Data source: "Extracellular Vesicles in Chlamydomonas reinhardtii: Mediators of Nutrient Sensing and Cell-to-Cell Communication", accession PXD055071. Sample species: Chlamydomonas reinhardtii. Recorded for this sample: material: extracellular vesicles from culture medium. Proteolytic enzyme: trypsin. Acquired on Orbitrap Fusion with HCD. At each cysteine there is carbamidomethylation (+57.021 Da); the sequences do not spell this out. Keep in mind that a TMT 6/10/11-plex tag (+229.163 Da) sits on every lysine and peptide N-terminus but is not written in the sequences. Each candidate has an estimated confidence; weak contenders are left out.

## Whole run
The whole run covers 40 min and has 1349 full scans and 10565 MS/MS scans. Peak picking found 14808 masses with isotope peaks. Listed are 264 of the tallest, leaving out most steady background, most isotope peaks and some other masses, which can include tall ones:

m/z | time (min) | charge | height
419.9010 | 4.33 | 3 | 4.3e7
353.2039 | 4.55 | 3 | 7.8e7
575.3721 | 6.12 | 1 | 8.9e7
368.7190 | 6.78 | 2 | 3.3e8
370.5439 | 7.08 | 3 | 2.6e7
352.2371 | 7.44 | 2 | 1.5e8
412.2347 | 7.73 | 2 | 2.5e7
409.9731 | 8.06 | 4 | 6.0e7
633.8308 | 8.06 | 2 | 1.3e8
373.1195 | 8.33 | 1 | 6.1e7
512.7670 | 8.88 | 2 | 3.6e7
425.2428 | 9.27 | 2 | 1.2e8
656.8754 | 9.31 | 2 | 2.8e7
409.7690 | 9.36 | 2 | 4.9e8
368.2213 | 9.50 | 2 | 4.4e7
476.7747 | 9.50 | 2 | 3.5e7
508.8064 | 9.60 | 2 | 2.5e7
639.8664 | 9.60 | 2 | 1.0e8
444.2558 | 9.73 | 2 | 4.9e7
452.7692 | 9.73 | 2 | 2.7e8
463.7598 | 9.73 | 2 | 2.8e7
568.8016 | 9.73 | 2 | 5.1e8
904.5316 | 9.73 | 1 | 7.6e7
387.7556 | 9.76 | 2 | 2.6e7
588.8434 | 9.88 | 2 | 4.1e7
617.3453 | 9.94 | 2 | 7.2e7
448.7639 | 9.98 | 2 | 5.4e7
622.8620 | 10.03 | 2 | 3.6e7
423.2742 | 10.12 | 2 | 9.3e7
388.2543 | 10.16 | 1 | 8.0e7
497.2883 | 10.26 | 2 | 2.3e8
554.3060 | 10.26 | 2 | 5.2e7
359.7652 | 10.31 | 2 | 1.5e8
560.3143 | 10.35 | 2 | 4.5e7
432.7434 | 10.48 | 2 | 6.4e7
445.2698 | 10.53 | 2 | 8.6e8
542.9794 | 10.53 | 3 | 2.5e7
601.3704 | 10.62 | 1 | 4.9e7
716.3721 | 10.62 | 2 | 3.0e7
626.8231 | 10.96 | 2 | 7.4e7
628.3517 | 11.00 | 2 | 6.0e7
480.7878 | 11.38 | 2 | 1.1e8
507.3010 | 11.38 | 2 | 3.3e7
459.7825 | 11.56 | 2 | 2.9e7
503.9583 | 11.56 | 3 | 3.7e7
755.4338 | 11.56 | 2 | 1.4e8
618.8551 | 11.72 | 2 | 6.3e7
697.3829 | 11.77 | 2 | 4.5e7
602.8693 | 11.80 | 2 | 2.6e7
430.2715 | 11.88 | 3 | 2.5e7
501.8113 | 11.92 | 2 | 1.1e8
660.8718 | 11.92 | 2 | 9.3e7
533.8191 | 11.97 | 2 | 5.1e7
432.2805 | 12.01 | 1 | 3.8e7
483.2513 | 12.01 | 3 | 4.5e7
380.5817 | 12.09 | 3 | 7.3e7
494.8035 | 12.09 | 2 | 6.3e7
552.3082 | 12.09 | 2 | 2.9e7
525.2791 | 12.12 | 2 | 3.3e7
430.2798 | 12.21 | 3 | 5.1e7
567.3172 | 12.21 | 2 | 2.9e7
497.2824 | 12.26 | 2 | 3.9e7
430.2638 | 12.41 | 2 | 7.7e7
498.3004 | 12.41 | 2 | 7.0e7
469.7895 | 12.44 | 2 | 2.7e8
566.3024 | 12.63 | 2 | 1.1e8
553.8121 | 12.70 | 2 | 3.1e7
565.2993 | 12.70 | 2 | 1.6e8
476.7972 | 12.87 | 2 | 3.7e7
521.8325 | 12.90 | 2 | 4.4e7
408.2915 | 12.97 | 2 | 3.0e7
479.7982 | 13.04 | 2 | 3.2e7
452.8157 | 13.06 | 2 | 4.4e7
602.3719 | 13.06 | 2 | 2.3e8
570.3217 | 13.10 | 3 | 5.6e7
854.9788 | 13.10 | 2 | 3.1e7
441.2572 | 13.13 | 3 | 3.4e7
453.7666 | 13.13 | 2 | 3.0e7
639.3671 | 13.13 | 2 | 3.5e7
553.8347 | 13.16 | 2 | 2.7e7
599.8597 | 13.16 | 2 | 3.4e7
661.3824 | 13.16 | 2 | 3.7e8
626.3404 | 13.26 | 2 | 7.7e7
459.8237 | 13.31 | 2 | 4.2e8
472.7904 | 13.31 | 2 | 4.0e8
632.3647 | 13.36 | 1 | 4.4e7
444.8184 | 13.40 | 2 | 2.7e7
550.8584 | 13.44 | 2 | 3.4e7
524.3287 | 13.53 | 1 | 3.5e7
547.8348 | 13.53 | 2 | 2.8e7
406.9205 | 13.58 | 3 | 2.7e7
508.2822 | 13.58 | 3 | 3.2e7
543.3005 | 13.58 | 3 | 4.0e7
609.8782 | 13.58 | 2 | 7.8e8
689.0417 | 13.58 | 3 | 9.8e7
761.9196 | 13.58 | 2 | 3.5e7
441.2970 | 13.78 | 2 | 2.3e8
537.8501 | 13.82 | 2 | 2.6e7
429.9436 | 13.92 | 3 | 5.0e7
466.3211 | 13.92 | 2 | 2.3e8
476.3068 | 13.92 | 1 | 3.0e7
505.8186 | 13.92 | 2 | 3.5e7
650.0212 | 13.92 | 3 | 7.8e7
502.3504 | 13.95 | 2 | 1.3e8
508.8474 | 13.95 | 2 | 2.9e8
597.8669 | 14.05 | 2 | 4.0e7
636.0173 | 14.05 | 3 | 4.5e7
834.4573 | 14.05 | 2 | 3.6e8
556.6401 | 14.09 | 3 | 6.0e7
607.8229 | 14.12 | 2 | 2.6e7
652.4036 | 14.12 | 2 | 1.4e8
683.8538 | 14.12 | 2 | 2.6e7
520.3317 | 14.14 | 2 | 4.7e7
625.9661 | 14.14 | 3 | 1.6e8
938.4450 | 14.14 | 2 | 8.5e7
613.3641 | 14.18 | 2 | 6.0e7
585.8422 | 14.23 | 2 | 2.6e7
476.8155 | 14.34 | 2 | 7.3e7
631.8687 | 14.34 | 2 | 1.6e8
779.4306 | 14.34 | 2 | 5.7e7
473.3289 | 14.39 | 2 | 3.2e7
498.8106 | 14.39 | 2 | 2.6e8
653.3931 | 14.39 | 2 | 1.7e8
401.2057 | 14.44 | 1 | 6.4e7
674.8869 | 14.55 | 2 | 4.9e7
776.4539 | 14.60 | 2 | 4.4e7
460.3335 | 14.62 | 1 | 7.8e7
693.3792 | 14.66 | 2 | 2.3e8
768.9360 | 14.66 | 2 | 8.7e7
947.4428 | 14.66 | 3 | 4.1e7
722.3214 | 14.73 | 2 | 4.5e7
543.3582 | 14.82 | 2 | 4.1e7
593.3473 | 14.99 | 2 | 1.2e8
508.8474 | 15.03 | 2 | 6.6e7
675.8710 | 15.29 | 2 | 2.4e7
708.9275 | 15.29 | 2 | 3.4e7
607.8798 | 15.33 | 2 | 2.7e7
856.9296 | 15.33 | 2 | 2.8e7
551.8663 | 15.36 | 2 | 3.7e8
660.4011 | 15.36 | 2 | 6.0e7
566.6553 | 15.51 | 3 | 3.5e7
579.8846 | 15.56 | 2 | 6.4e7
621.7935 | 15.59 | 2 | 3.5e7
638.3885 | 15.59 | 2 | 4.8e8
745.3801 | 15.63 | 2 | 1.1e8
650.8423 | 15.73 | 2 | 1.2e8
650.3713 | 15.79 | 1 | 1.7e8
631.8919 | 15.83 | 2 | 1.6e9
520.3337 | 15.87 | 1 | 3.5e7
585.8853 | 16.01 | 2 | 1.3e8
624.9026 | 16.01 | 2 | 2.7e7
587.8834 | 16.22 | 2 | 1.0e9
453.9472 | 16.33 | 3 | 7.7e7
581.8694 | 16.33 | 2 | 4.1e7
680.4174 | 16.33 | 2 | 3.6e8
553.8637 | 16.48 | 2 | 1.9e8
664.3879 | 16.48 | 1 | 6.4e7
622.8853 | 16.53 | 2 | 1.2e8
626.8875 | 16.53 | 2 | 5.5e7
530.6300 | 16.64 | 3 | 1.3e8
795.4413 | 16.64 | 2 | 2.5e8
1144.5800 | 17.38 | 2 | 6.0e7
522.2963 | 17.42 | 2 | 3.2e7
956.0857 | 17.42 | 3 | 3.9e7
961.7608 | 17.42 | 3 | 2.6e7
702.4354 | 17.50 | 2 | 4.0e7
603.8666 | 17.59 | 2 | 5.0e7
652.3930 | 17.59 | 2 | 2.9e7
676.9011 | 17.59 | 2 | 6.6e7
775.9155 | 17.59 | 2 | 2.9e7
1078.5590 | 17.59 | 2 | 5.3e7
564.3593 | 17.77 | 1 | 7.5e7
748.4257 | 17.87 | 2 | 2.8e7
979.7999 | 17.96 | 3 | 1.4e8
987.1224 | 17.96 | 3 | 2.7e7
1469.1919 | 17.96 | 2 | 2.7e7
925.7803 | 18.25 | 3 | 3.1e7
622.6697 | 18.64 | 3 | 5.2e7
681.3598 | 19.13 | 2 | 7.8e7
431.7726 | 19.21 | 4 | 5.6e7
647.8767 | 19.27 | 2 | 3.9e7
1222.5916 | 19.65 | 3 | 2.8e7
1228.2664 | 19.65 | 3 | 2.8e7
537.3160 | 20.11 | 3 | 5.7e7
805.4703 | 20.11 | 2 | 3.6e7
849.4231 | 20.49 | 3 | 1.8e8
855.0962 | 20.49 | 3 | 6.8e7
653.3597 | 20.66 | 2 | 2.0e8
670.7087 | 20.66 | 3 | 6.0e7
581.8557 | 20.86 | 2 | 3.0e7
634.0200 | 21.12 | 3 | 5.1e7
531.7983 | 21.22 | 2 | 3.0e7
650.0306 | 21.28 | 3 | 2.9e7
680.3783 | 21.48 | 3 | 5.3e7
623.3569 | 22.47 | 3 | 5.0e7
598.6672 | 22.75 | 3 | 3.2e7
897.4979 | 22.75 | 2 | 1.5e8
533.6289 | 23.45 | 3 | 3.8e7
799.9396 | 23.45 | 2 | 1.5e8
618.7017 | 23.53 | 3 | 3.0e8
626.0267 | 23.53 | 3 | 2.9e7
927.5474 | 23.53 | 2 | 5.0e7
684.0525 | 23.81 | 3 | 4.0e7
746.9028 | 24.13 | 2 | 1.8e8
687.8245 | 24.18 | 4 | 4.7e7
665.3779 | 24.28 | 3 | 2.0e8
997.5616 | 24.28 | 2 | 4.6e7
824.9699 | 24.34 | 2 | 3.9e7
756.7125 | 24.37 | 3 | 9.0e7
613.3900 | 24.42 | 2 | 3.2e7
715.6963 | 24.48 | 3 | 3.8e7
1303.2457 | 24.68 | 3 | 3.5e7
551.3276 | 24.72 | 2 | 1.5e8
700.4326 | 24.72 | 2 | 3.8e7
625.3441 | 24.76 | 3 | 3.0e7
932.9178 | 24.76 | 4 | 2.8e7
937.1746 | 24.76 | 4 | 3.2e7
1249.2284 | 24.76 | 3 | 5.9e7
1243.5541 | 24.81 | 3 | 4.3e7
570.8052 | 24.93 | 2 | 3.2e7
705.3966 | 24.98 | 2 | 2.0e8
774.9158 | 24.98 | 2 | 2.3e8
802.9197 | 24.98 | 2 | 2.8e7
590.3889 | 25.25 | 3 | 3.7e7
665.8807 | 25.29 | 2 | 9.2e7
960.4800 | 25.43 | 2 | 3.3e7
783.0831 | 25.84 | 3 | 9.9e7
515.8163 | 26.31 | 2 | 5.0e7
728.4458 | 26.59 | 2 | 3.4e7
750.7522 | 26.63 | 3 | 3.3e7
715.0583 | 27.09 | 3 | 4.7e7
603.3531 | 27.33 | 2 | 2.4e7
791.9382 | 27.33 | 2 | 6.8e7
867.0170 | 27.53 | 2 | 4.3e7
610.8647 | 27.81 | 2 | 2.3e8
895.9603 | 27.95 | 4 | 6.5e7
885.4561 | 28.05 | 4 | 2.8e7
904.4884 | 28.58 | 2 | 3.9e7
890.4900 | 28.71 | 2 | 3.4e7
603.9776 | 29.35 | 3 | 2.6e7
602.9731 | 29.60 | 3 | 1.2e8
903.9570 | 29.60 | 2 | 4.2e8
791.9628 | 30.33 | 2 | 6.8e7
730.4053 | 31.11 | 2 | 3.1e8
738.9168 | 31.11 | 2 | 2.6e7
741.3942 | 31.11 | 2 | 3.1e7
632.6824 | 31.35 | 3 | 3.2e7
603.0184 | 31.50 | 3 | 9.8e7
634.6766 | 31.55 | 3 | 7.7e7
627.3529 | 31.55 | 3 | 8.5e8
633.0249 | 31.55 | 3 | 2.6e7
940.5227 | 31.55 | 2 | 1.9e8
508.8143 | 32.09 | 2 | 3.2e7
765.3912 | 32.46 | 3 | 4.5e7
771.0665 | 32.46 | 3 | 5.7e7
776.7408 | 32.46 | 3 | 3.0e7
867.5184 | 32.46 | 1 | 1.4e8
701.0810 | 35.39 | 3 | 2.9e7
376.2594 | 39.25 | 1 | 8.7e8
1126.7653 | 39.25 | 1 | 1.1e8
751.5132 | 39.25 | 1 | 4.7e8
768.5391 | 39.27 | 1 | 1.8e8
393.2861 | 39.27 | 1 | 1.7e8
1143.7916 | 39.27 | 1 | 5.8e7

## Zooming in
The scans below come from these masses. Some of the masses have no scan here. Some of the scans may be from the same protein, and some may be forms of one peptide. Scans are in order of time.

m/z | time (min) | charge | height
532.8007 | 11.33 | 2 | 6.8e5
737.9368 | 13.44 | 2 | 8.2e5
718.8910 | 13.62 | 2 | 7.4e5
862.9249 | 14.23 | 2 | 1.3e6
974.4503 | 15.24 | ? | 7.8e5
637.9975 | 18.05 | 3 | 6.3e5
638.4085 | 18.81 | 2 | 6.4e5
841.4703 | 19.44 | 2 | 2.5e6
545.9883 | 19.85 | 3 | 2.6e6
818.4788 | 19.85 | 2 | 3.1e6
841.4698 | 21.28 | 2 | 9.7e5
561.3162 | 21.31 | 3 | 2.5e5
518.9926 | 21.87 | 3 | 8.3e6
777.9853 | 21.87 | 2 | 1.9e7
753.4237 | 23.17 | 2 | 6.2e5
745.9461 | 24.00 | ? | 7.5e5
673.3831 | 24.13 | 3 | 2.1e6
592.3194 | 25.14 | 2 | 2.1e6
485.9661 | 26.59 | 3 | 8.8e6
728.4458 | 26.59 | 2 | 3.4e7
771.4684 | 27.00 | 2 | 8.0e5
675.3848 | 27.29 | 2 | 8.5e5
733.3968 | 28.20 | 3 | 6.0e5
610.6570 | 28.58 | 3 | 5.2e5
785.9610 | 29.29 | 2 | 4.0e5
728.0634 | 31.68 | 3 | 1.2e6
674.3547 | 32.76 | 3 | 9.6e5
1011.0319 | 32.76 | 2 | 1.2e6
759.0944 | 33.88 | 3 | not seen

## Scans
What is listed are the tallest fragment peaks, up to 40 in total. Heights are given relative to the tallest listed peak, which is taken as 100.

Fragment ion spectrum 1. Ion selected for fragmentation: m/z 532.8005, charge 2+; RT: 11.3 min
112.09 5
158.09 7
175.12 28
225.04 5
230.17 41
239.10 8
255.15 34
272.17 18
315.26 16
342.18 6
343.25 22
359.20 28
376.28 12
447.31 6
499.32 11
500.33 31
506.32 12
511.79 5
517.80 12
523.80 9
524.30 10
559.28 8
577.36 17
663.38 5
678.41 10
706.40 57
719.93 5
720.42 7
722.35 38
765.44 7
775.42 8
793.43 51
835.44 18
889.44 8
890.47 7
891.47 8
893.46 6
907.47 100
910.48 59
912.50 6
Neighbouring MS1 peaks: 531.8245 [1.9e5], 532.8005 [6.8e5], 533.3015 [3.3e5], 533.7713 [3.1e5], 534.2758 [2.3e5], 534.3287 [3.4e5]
ID: IYAESPR
Reliability: secure, 99%
Lower-ranked matches: none
Protein: Uncharacterized protein (CHLRE_06g278098v5, A0A2K3DNT9)
Ion assignments: R-NH3 immonium at 112.09, y1-NH3 at 158.09, y1 at 175.12, whole tag at 230.17, y2-NH3 at 255.15, y2 at 272.17, a1 at 315.26, y3-NH3 at 342.18, b1 at 343.25, y3 at 359.20, b2 at 506.32, p-H2O++ at 523.80, y5 at 559.28, b3 at 577.36, a4 at 678.41, b4 at 706.40, y6 at 722.35, a5 at 765.44, b5-H2O at 775.42, b5 at 793.43

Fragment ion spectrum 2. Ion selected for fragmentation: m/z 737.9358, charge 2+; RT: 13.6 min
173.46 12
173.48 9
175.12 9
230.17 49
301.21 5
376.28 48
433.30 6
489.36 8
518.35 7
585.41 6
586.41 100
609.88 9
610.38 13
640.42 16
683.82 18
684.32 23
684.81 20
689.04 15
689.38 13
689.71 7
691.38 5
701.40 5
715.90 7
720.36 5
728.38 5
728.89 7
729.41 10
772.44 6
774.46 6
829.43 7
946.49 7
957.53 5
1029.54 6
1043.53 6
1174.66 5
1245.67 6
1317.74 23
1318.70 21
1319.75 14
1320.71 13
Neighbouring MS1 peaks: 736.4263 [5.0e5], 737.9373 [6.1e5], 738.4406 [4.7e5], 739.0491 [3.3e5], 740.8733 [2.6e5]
ID: ATEGLAANAAK
Reliability: secure, 99%
Lower-ranked matches: none
Protein: Hydroxyproline-rich cell wall protein (CHLRE_16g693500v5, A0A2K3CSG2)
Ion assignments: whole tag at 230.17, b1 at 301.21, y1 at 376.28, y3 at 518.35, b5 at 701.40, p-NH3++ at 729.41, b6 at 772.44, y6 at 774.46, b8 at 957.53, y10 at 1174.66

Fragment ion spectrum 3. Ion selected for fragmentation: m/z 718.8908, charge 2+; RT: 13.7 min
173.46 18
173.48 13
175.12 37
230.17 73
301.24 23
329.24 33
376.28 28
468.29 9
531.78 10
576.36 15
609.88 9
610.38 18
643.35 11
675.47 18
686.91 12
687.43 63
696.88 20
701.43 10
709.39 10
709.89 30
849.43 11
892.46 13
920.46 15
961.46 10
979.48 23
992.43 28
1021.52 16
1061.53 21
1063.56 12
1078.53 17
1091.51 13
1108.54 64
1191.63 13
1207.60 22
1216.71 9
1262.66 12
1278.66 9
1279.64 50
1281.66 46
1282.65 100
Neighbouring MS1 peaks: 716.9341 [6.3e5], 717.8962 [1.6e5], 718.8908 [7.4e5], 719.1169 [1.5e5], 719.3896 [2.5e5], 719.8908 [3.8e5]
ID: VSTACGSSVLAR
Reliability: secure, 99%
Lower-ranked matches: none
Protein: FAD dependent oxidoreductase domain-containing protein (CHLRE_06g310950v5, A0A2K3DRP2)
Ion assignments: y1 at 175.12, whole tag at 230.17, a1 at 301.24, b1 at 329.24, p-H2O++ at 709.89, y8 at 849.43, y9 at 920.46, b8-H2O at 961.46, b8 at 979.48, y10 at 1021.52, b9 at 1078.53, y11-NH3 at 1091.51, y11 at 1108.54, b10 at 1191.63, b11 at 1262.66

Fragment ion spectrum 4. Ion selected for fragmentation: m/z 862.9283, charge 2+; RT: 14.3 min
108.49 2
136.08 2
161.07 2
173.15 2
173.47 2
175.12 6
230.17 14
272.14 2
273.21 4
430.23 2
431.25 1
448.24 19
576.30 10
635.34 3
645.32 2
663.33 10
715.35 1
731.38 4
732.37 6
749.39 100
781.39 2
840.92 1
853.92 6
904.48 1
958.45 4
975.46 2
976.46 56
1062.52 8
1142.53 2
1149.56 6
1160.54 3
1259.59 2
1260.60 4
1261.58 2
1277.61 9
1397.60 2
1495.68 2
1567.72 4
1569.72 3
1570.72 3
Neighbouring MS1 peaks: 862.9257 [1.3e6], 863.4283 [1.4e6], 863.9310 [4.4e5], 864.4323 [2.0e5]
ID: W(diox)QSPTDPSYLNR
Reliability: probable, 90%
Lower-ranked matches: none
Protein: Subtilase-like serine protease (VLE, A9ZNH0)
Ion assignments: Y immonium at 136.08, y1 at 175.12, whole tag at 230.17, y2-NH3 at 272.14, b1 at 448.24, b2 at 576.30, a3 at 635.34, b3-H2O at 645.32, b3 at 663.33, y6-H2O at 731.38, y6-NH3 at 732.37, y6 at 749.39, p-H2O++ at 853.92, b6-H2O at 958.45, b6 at 976.46, y9 at 1062.52, b8-H2O at 1142.53, y10 at 1149.56, b8 at 1160.54, y11-H2O at 1259.59, y11-NH3 at 1260.60, y11 at 1277.61

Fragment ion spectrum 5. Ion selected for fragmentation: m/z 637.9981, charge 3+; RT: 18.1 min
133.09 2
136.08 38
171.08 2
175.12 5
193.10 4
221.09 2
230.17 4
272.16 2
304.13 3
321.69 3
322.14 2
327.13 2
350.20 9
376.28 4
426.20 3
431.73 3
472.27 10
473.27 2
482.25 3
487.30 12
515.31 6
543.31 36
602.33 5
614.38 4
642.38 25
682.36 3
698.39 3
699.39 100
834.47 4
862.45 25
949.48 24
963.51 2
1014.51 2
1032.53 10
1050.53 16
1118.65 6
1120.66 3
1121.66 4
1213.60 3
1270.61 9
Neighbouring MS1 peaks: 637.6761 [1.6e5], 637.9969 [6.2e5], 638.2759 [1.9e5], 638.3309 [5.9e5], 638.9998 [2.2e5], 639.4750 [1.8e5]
ID: GANAVGYTSYPDNVVR
Reliability: secure, 99%
Lower-ranked matches: none
Protein: Uncharacterized protein (CHLRE_06g258700v5, A0A2K3DMK8)
Ion assignments: Y immonium at 136.08, y1 at 175.12, int. GY-CO at 193.10, int. GY at 221.09, whole tag at 230.17, int. GYT-H2O at 304.13, int. GYT at 322.14, int. PDN at 327.13, y6++ at 350.20, int. PDNV at 426.20, y7++ at 431.73, b3 at 472.27, y4 at 487.30, a4 at 515.31, b4 at 543.31, y5 at 602.33, a5 at 614.38, b5 at 642.38, y6-NH3 at 682.36, y8 at 949.48, b8 at 963.51, b9-H2O at 1032.53, b10 at 1213.60, y11 at 1270.61

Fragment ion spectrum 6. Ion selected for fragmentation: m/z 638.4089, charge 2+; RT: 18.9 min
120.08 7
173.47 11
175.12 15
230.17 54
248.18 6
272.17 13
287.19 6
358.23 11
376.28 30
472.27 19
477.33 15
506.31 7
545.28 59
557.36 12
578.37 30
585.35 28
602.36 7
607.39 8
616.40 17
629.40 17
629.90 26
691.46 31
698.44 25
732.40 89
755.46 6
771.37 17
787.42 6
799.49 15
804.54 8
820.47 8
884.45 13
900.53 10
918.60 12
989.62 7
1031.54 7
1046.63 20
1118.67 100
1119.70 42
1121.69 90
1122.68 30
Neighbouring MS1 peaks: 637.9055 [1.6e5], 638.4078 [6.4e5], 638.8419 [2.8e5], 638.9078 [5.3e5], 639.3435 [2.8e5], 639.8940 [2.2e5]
ID: GANILTTK
Reliability: secure, 99%
Lower-ranked matches: none
Protein: non-specific serine/threonine protein kinase (CHLRE_01g016570v5, A0A2K3E5W6)
Ion assignments: whole tag at 230.17, b1 at 287.19, b2 at 358.23, y1 at 376.28, b3 at 472.27, y2 at 477.33, a4 at 557.36, y3 at 578.37, b4 at 585.35, p-H2O++ at 629.40, p-NH3++ at 629.90, y4 at 691.46, b5 at 698.44, b6 at 799.49, y5 at 804.54, b7 at 900.53, y6 at 918.60, y7 at 989.62

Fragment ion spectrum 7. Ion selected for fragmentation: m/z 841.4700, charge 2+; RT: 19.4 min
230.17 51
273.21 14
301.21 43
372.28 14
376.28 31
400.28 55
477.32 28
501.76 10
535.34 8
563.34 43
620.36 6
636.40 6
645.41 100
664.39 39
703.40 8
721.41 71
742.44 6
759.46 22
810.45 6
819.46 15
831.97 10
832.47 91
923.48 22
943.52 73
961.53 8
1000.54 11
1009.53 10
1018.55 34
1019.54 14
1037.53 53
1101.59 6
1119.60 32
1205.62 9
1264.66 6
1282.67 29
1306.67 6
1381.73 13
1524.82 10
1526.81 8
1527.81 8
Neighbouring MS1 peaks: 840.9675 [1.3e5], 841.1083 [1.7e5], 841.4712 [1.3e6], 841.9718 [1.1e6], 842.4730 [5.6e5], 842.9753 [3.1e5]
ID: AVYTGW(ox)NPATK
Reliability: probable, 90%
Lower-ranked matches: none
Protein: Hydroxyproline-rich cell wall protein (CHLRE_16g693500v5, A0A2K3CSG2)
Ion assignments: whole tag at 230.17, a1 at 273.21, b1 at 301.21, a2 at 372.28, y1 at 376.28, b2 at 400.28, y2 at 477.32, a3 at 535.34, b3 at 563.34, a4 at 636.40, y4 at 645.41, b4 at 664.39, b5-H2O at 703.40, b5 at 721.41, y5-NH3 at 742.44, y5 at 759.46, p-H2O++ at 832.47, b6 at 923.48, y6-H2O at 943.52, y6 at 961.53, y7-H2O at 1000.54, a7 at 1009.53, y7 at 1018.55, b7 at 1037.53, y8-H2O at 1101.59, y8 at 1119.60, b9 at 1205.62, y9-H2O at 1264.66, y9 at 1282.67, b10 at 1306.67, y10 at 1381.73

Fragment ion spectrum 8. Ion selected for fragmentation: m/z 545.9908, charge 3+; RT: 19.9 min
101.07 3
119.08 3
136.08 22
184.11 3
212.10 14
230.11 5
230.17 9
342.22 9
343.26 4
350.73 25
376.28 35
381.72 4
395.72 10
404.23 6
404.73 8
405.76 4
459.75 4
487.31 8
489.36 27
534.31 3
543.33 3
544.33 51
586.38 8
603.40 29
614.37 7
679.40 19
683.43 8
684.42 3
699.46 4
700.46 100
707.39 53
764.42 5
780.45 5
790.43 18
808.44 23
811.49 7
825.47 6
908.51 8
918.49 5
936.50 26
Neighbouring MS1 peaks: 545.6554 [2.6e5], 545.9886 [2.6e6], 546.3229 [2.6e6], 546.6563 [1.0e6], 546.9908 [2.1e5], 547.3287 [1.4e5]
ID: IGSGYTQPNLK
Reliability: probable, 90%
Lower-ranked matches: none
Protein: Hydroxyproline-rich cell wall protein (CHLRE_16g693500v5, A0A2K3CSG2)
Ion assignments: Q immonium at 101.07, Y immonium at 136.08, int. PN-CO at 184.11, int. PN at 212.10, int. TQ at 230.11, whole tag at 230.17, y4-NH3++ at 342.22, b1 at 343.26, y4++ at 350.73, y1 at 376.28, b3 at 487.31, y2 at 489.36, b4 at 544.33, y3-NH3 at 586.38, y3 at 603.40, a5 at 679.40, y4-NH3 at 683.43, y4 at 700.46, b5 at 707.39, a6 at 780.45, b6-H2O at 790.43, b6 at 808.44, y5-NH3 at 811.49, a7 at 908.51, b7-H2O at 918.49, b7 at 936.50

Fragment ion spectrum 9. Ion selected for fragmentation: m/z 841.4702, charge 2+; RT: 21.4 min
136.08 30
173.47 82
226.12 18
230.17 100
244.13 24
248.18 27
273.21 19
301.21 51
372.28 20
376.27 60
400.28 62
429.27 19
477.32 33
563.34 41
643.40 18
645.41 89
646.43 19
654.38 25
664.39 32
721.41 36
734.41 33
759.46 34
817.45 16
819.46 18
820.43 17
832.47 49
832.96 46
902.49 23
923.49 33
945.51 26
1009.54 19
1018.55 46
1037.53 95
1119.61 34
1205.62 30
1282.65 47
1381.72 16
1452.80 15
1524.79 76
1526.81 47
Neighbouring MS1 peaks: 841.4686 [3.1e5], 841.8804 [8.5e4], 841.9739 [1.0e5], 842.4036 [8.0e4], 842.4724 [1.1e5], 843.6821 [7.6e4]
The same precursor as scan 7, but 2 min later. The peaks in common include scan 7's y1, y2, y4, y5, y7, y8, y9 and y10.
ID: AVYTGW(ox)NPATK
Reliability: probable, 90%
Lower-ranked matches: none
Protein: Hydroxyproline-rich cell wall protein (CHLRE_16g693500v5, A0A2K3CSG2)
Ion assignments: Y immonium at 136.08, whole tag at 230.17, a1 at 273.21, b1 at 301.21, a2 at 372.28, y1 at 376.27, b2 at 400.28, y2 at 477.32, b3 at 563.34, y4 at 645.41, b4 at 664.39, b5 at 721.41, y5 at 759.46, p-H2O++ at 832.47, p-NH3++ at 832.96, b6 at 923.49, y7 at 1018.55, b7 at 1037.53, y8 at 1119.61, b9 at 1205.62, y9 at 1282.65, y10 at 1381.72

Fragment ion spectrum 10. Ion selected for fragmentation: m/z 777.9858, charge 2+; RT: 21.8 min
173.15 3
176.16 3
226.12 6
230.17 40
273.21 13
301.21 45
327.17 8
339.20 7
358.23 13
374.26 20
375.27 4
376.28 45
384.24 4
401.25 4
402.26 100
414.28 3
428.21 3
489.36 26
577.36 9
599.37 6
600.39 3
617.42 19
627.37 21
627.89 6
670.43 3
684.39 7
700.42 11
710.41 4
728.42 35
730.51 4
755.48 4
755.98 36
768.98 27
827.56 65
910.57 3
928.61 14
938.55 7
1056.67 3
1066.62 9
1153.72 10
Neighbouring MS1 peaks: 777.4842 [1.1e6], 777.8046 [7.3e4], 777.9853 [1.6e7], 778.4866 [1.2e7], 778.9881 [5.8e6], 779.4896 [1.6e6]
ID: ATPQTPLQIK
Reliability: secure, 99%
Lower-ranked matches: none
Protein: Subtilase-like serine protease (VLE, A9ZNH0)
Ion assignments: int. PQ at 226.12, whole tag at 230.17, a1 at 273.21, b1 at 301.21, int. TPQ at 327.17, int. PLQ at 339.20, a2 at 374.26, y1 at 376.28, b2-H2O at 384.24, b2 at 402.26, y5++ at 414.28, int. TPQT at 428.21, y2 at 489.36, y8++ at 577.36, a4 at 599.37, y3-NH3 at 600.39, y3 at 617.42, b4 at 627.37, y9++ at 627.89, a5 at 700.42, b5-H2O at 710.41, b5 at 728.42, y4 at 730.51, p-H2O++ at 768.98, y5 at 827.56, y6 at 928.61, b7 at 938.55, y7 at 1056.67, b8 at 1066.62, y8 at 1153.72

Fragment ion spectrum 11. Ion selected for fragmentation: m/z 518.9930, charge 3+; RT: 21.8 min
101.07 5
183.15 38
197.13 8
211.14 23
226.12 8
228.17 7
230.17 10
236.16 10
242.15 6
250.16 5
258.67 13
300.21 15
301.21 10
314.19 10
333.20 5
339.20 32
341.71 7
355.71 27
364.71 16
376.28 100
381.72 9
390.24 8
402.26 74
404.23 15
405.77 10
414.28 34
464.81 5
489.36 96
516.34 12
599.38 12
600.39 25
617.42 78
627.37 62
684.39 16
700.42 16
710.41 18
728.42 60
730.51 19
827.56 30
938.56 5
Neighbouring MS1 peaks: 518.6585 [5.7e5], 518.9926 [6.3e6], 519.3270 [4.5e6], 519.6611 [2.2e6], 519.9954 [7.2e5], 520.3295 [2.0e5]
Same neutral mass as scan 10, in a different charge state and at about the same time. The peaks in common include scan 10's b5, b7, y1, y2, y3, y4, y5 and y5++.
ID: ATPQTPLQIK
Reliability: secure, 99%
Lower-ranked matches: none
Protein: Subtilase-like serine protease (VLE, A9ZNH0)
Ion assignments: Q immonium at 101.07, int. PL-CO at 183.15, int. PL at 211.14, int. PQ at 226.12, whole tag at 230.17, int. LQ at 242.15, b1 at 301.21, int. PLQ at 339.20, y1 at 376.28, b2 at 402.26, y5-NH3++ at 405.77, y5++ at 414.28, y6++ at 464.81, y2 at 489.36, y3-NH3 at 600.39, y3 at 617.42, b4 at 627.37, a5 at 700.42, b5-H2O at 710.41, b5 at 728.42, y4 at 730.51, y5 at 827.56, b7 at 938.56

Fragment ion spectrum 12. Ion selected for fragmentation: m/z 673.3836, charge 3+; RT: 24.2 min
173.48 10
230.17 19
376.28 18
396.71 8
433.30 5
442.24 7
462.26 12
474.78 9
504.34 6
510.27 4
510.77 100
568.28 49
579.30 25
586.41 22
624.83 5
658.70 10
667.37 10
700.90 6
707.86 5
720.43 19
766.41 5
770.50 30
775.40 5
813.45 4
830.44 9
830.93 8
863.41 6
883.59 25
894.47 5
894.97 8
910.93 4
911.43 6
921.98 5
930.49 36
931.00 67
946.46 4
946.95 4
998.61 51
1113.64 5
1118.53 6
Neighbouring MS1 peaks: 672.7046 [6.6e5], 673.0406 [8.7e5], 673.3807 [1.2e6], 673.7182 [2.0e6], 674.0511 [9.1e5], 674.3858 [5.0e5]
ID: YADGRLN(deam)DLPSPIK
Reliability: secure, 99%
Lower-ranked matches: none
Protein: Hydroxyproline-rich cell wall protein (CHLRE_16g693500v5, A0A2K3CSG2)
Ion assignments: whole tag at 230.17, y1 at 376.28, b5++ at 396.71, int. DGRL at 442.24, b7++ at 510.77, b8++ at 568.28, b3 at 579.30, y3 at 586.41, b9++ at 624.83, b11-H2O++ at 707.86, y11++ at 720.43, y5 at 770.50, b5-NH3 at 775.40, y13++ at 813.45, y6 at 883.59, y7 at 998.61, y8 at 1113.64, b8-NH3 at 1118.53

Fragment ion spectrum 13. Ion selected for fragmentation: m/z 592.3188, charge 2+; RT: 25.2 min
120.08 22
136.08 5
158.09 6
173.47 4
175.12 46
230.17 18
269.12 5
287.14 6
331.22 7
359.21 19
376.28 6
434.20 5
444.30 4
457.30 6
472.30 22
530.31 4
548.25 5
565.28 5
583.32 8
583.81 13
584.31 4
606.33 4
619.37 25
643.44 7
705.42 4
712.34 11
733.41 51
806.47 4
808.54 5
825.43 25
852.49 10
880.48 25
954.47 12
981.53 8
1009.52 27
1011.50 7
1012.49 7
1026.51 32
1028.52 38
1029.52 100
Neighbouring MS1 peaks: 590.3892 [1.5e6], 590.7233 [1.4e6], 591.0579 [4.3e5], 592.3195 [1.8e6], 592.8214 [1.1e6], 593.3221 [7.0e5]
ID: ELFNFER
Reliability: secure, 99%
Lower-ranked matches: none
Protein: Uncharacterized protein (CHLRE_06g258700v5, A0A2K3DMK8)
Ion assignments: F immonium at 120.08, y1-NH3 at 158.09, y1 at 175.12, whole tag at 230.17, y2-NH3 at 287.14, a1 at 331.22, b1 at 359.21, y3-NH3 at 434.20, a2 at 444.30, b2 at 472.30, y4-NH3 at 548.25, y4 at 565.28, p-H2O++ at 583.32, p-NH3++ at 583.81, b3 at 619.37, a4 at 705.42, y5 at 712.34, b4 at 733.41, y6 at 825.43, a5 at 852.49, b5 at 880.48, a6 at 981.53, b6 at 1009.52

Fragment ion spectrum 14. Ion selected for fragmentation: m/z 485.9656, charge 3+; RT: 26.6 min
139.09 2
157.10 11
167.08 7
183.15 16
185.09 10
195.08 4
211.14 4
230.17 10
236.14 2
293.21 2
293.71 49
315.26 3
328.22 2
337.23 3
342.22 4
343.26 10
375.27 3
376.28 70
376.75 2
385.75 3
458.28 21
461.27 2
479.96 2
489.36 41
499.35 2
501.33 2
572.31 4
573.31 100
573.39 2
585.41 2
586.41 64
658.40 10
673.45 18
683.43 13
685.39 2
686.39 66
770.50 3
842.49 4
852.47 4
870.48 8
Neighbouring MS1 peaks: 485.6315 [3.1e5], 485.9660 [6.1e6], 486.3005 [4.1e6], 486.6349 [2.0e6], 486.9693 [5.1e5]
Relative to scan 12, this peptide measures about 562.25 Da lighter. The peaks in common include that scan's y1, y3 and y5.
ID: LN(deam)DLPSPIK
Reliability: secure, 99%
Lower-ranked matches: none
Protein: Hydroxyproline-rich cell wall protein (CHLRE_16g693500v5, A0A2K3CSG2)
Ion assignments: int. PS-CO at 157.10, int. PS-H2O at 167.08, int. LP-CO at 183.15, int. PS at 185.09, int. LP at 211.14, whole tag at 230.17, y3++ at 293.71, a1 at 315.26, y4-H2O++ at 328.22, y4++ at 337.23, b1 at 343.26, y1 at 376.28, y5-H2O++ at 376.75, y5++ at 385.75, b2 at 458.28, p-H2O+++ at 479.96, y2 at 489.36, b3 at 573.31, y3 at 586.41, a4 at 658.40, y4 at 673.45, b4 at 686.39, y5 at 770.50, a6 at 842.49, b6-H2O at 852.47, b6 at 870.48

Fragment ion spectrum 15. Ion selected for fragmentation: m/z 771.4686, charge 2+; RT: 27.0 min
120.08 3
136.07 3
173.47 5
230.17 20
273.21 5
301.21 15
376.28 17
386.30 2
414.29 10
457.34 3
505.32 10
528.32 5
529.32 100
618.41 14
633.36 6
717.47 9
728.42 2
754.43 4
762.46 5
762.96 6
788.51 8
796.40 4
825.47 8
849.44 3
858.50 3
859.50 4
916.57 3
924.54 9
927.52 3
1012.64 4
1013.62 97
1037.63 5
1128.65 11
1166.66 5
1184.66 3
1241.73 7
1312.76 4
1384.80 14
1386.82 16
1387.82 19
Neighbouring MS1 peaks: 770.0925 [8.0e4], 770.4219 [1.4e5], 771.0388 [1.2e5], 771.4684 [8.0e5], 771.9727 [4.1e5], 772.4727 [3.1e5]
ID: ALDPQAVLEK
Reliability: secure, 99%
Lower-ranked matches: none
Protein: Putative copper chaperone (Atx1, Q9FYV4)
Ion assignments: whole tag at 230.17, a1 at 273.21, b1 at 301.21, y1 at 376.28, a2 at 386.30, b2 at 414.29, y2 at 505.32, b3 at 529.32, y3 at 618.41, y4 at 717.47, b5 at 754.43, p-H2O++ at 762.46, p-NH3++ at 762.96, y5 at 788.51, b6 at 825.47, y6 at 916.57, b7 at 924.54, y7 at 1013.62, b8 at 1037.63, y8 at 1128.65, b9 at 1166.66, y9 at 1241.73

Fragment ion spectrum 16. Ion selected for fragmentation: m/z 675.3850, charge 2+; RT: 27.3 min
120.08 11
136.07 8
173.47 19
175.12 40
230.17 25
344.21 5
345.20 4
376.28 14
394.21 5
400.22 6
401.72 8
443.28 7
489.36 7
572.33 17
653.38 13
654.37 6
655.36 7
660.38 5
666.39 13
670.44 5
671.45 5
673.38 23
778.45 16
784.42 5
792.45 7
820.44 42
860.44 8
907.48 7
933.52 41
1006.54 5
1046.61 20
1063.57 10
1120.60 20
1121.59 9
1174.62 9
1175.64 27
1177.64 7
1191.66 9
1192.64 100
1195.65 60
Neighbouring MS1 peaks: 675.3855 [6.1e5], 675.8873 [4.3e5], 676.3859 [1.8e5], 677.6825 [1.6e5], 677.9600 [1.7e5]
ID: GGVETFLLER
Reliability: secure, 99%
Lower-ranked matches: none
Protein: Geranylgeranyl diphosphate reductase, chloroplastic (CHLRE_01g050950v5, A8HNE8)
Ion assignments: F immonium at 120.08, y1 at 175.12, whole tag at 230.17, b2 at 344.21, y3-NH3 at 400.22, b3 at 443.28, b4 at 572.33, b5-H2O at 655.36, y5-NH3 at 660.38, p-H2O++ at 666.39, b5 at 673.38, y6 at 778.45, a6 at 792.45, b6 at 820.44, y7 at 907.48, b7 at 933.52, y8 at 1006.54, b8 at 1046.61, y9 at 1063.57, b9 at 1175.64

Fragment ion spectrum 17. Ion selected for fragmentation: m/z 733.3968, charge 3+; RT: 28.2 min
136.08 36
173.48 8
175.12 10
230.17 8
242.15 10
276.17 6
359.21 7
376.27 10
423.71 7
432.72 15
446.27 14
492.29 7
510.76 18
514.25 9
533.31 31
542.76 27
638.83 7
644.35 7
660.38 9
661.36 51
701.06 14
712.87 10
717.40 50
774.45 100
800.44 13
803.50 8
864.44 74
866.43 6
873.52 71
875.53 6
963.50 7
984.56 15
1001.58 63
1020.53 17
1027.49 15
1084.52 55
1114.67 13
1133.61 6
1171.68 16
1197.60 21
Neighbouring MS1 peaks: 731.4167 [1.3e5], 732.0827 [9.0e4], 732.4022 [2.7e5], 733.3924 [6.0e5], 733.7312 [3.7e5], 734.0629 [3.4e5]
ID: VETTGM(ox)YGLQVIQSGITR
Reliability: secure, 99%
Lower-ranked matches: none
Protein: Subtilase-like serine protease (VLE, A9ZNH0)
Ion assignments: Y immonium at 136.08, y1 at 175.12, whole tag at 230.17, int. LQ at 242.15, y2 at 276.17, y4 at 446.27, y9-H2O++ at 492.29, y5 at 533.31, b4 at 660.38, y6 at 661.36, b5 at 717.40, y7 at 774.45, b6-CH4SO at 800.44, b6 at 864.44, y8 at 873.52, b7-CH4SO at 963.50, y9-NH3 at 984.56, y9 at 1001.58, b7 at 1027.49, b8 at 1084.52, y10 at 1114.67, b9-CH4SO at 1133.61, y11 at 1171.68, b9 at 1197.60

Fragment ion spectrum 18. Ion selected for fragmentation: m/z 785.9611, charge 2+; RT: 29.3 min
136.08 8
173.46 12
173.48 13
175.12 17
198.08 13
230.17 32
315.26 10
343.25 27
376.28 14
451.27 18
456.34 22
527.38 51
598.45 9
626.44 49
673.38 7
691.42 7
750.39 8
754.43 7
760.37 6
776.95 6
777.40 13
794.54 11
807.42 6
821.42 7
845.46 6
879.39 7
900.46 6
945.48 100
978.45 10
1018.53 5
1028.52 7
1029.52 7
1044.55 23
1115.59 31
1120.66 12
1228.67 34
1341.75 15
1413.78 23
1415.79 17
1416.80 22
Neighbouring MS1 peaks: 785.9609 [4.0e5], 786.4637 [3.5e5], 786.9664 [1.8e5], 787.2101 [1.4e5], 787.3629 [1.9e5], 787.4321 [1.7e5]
ID: LLAVPAPGGDLYR
Reliability: secure, 99%
Lower-ranked matches: none
Protein: Uncharacterized protein (CHLRE_10g442000v5, A0A2K3DAK5)
Ion assignments: Y immonium at 136.08, y1 at 175.12, whole tag at 230.17, a1 at 315.26, b1 at 343.25, y3 at 451.27, b2 at 456.34, b3 at 527.38, a4 at 598.45, b4 at 626.44, y7-NH3 at 760.37, p-H2O++ at 776.95, y7 at 777.40, b6 at 794.54, y9 at 945.48, y10 at 1044.55, y11 at 1115.59, b10 at 1120.66, y12 at 1228.67

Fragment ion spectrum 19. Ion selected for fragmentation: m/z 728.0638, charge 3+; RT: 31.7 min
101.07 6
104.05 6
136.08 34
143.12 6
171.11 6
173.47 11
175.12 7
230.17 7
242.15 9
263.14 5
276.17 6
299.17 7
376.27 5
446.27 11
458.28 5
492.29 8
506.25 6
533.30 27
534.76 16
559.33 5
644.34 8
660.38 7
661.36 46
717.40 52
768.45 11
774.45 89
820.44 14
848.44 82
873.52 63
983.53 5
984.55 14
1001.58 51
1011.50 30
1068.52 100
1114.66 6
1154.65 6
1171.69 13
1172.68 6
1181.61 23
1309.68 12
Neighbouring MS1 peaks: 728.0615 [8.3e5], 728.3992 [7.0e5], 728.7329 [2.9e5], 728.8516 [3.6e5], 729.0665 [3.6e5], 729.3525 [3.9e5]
Against scan 17, this peptide measures about 16.00 Da lighter. Recurring here: that scan's y4, y5, y6, y7, y8, y9, y10 and y11. Moved by the same mass: that scan's b6 to 848.44, b7 to 1011.50, b8 to 1068.52, b9 to 1181.61.
ID: VETTGMYGLQVIQSGITR
Reliability: secure, 99%
Lower-ranked matches: none
Protein: Subtilase-like serine protease (VLE, A9ZNH0)
Ion assignments: Q immonium at 101.07, M immonium at 104.05, Y immonium at 136.08, int. GL-CO at 143.12, int. GL at 171.11, y1 at 175.12, whole tag at 230.17, int. LQ at 242.15, y2 at 276.17, int. GLQ at 299.17, y4 at 446.27, b2 at 458.28, y9-H2O++ at 492.29, y5 at 533.30, b3 at 559.33, y6-NH3 at 644.34, b4 at 660.38, y6 at 661.36, b5 at 717.40, y7 at 774.45, a6 at 820.44, b6 at 848.44, y8 at 873.52, y9-NH3 at 984.55, y9 at 1001.58, b7 at 1011.50, b8 at 1068.52, y10 at 1114.66, y11-NH3 at 1154.65, y11 at 1171.69, b9 at 1181.61, b10 at 1309.68

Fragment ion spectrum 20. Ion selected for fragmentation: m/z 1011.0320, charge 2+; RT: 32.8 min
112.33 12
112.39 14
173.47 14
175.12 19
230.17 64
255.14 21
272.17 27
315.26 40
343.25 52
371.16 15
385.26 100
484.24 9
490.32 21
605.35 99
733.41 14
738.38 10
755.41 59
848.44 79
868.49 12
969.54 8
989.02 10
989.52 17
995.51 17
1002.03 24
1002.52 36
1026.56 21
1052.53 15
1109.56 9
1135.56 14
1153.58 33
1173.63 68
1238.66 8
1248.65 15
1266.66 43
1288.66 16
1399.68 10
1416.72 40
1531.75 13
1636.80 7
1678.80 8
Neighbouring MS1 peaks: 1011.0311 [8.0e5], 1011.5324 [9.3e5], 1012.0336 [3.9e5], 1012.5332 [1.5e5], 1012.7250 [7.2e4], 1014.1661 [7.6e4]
ID: IFDQDFGTLPGTDLPR
Reliability: secure, 99%
Lower-ranked matches: none
Protein: Uncharacterized protein (CHLRE_09g393543v5, A8J091)
Ion assignments: y1 at 175.12, whole tag at 230.17, y2-NH3 at 255.14, y2 at 272.17, a1 at 315.26, b1 at 343.25, int. PGTD at 371.16, y3 at 385.26, int. PGTDL at 484.24, b2 at 490.32, b3 at 605.35, b4 at 733.41, y7-NH3 at 738.38, y7 at 755.41, b5 at 848.44, y8 at 868.49, y9 at 969.54, b6 at 995.51, p-H2O++ at 1002.03, p-NH3++ at 1002.52, y10 at 1026.56, b7 at 1052.53, b8-H2O at 1135.56, b8 at 1153.58, y11 at 1173.63, a9 at 1238.66, b9-H2O at 1248.65, b9 at 1266.66, y12 at 1288.66, y13-NH3 at 1399.68, y13 at 1416.72, y14 at 1531.75, b13 at 1636.80, y15 at 1678.80

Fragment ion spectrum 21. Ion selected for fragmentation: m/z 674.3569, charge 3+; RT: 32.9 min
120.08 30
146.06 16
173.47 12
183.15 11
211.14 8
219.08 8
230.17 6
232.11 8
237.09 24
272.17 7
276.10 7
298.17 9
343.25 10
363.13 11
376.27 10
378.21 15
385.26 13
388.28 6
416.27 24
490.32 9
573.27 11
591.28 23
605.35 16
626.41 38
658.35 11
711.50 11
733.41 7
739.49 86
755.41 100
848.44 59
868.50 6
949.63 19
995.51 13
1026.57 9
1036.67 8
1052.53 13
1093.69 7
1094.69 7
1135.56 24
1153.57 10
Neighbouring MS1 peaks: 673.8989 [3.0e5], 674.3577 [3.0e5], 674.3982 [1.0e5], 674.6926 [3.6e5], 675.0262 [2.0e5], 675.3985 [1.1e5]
Same neutral mass as scan 20, in a different charge state and at about the same time. Shared peaks include that scan's b6, b7, b8, y2, y3, y7, y8 and y10.
ID: IFDQDFGTLPGTDLPR
Reliability: secure, 99%
Lower-ranked matches: none
Protein: Uncharacterized protein (CHLRE_09g393543v5, A8J091)
Ion assignments: F immonium at 120.08, int. LP-CO at 183.15, int. LP at 211.14, whole tag at 230.17, y2 at 272.17, b1 at 343.25, y7++ at 378.21, y3 at 385.26, b2 at 490.32, b3 at 605.35, y6 at 658.35, b4 at 733.41, y7 at 755.41, b5 at 848.44, y8 at 868.50, b6 at 995.51, y10 at 1026.57, b7 at 1052.53, b8-H2O at 1135.56, b8 at 1153.57

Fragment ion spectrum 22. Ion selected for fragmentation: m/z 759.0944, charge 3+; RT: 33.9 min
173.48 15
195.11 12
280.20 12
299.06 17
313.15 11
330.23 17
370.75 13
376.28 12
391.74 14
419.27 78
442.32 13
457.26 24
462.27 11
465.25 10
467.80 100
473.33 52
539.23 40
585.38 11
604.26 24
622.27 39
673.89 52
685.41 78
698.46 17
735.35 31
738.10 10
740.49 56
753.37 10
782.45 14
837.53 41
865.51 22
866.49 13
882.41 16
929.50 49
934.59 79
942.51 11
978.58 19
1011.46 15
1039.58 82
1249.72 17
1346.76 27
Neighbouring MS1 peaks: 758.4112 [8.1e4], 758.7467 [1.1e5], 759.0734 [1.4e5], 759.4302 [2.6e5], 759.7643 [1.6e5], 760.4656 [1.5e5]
ID: IVQDPM(ox)PPLPEDISPLLR
Reliability: probable, 95%
Lower-ranked matches: none
Protein: non-specific serine/threonine protein kinase (CHLRE_01g016570v5, A0A2K3E5W6)
Ion assignments: b2 at 442.32, y5 at 585.38, y12++ at 673.89, b4 at 685.41, y6 at 698.46, b5 at 782.45, b6 at 929.50, y8 at 942.51, y9 at 1039.58, y11 at 1249.72, y12 at 1346.76

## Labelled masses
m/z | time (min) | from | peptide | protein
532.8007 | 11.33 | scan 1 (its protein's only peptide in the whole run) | IYAESPR | Uncharacterized protein (A0A2K3DNT9) (rests on one peptide)
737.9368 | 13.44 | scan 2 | ATEGLAANAAK | Hydroxyproline-rich cell wall protein (A0A2K3CSG2)
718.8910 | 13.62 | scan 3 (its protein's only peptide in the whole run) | VSTACGSSVLAR | FAD dependent oxidoreductase domain-containing protein (A0A2K3DRP2) (rests on one peptide)
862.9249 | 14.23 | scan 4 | W(diox)QSPTDPSYLNR | VLE
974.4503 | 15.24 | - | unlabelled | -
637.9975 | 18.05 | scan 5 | GANAVGYTSYPDNVVR | Uncharacterized protein (A0A2K3DMK8)
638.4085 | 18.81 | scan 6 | GANILTTK | non-specific serine/threonine protein kinase (A0A2K3E5W6)
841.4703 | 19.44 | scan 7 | AVYTGW(ox)NPATK | Hydroxyproline-rich cell wall protein (A0A2K3CSG2)
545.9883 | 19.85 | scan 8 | IGSGYTQPNLK | Hydroxyproline-rich cell wall protein (A0A2K3CSG2)
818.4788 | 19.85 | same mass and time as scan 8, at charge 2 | IGSGYTQPNLK | Hydroxyproline-rich cell wall protein (A0A2K3CSG2)
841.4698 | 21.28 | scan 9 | AVYTGW(ox)NPATK | Hydroxyproline-rich cell wall protein (A0A2K3CSG2)
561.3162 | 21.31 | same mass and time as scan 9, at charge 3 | AVYTGW(ox)NPATK | Hydroxyproline-rich cell wall protein (A0A2K3CSG2)
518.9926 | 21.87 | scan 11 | ATPQTPLQIK | VLE
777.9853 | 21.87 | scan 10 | ATPQTPLQIK | VLE
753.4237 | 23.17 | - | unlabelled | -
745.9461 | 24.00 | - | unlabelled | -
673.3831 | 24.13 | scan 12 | YADGRLN(deam)DLPSPIK | Hydroxyproline-rich cell wall protein (A0A2K3CSG2)
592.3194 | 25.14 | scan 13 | ELFNFER | Uncharacterized protein (A0A2K3DMK8)
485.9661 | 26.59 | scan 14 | LN(deam)DLPSPIK | Hydroxyproline-rich cell wall protein (A0A2K3CSG2)
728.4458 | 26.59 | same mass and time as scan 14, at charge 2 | LN(deam)DLPSPIK | Hydroxyproline-rich cell wall protein (A0A2K3CSG2)
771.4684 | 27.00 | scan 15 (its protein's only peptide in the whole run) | ALDPQAVLEK | Atx1 (rests on one peptide)
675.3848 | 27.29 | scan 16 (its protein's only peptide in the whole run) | GGVETFLLER | Geranylgeranyl diphosphate reductase, chloroplastic (A8HNE8) (rests on one peptide)
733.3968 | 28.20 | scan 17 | VETTGM(ox)YGLQVIQSGITR | VLE
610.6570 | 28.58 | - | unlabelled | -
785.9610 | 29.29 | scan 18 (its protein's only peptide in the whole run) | LLAVPAPGGDLYR | Uncharacterized protein (A0A2K3DAK5) (rests on one peptide)
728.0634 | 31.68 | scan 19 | VETTGMYGLQVIQSGITR | VLE
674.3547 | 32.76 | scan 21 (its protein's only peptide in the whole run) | IFDQDFGTLPGTDLPR | Uncharacterized protein (A8J091) (rests on one peptide)
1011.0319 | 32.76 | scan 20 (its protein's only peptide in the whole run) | IFDQDFGTLPGTDLPR | Uncharacterized protein (A8J091) (rests on one peptide)
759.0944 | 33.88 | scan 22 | IVQDPM(ox)PPLPEDISPLLR | non-specific serine/threonine protein kinase (A0A2K3E5W6)

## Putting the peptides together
- Scans 2, 7, 8, 9, 12 and 14: 5 peptides of Hydroxyproline-rich cell wall protein (CHLRE_16g693500v5, A0A2K3CSG2). These scans cover residues 83-93, 149-162, 182-192 and 211-221 of its 421 residues.
- Scans 4, 10, 11, 17 and 19: 3 peptides of Subtilase-like serine protease (VLE, A9ZNH0). These scans cover residues 507-516, 635-652 and 704-715 of its 1117 residues.
- Scans 5 and 13: 2 peptides of Uncharacterized protein (CHLRE_06g258700v5, A0A2K3DMK8). These scans cover residues 213-219 and 377-392 of its 946 residues.
- Scans 6 and 22: 2 peptides of non-specific serine/threonine protein kinase (CHLRE_01g016570v5, A0A2K3E5W6). These scans cover residues 138-145 and 246-263 of its 1524 residues.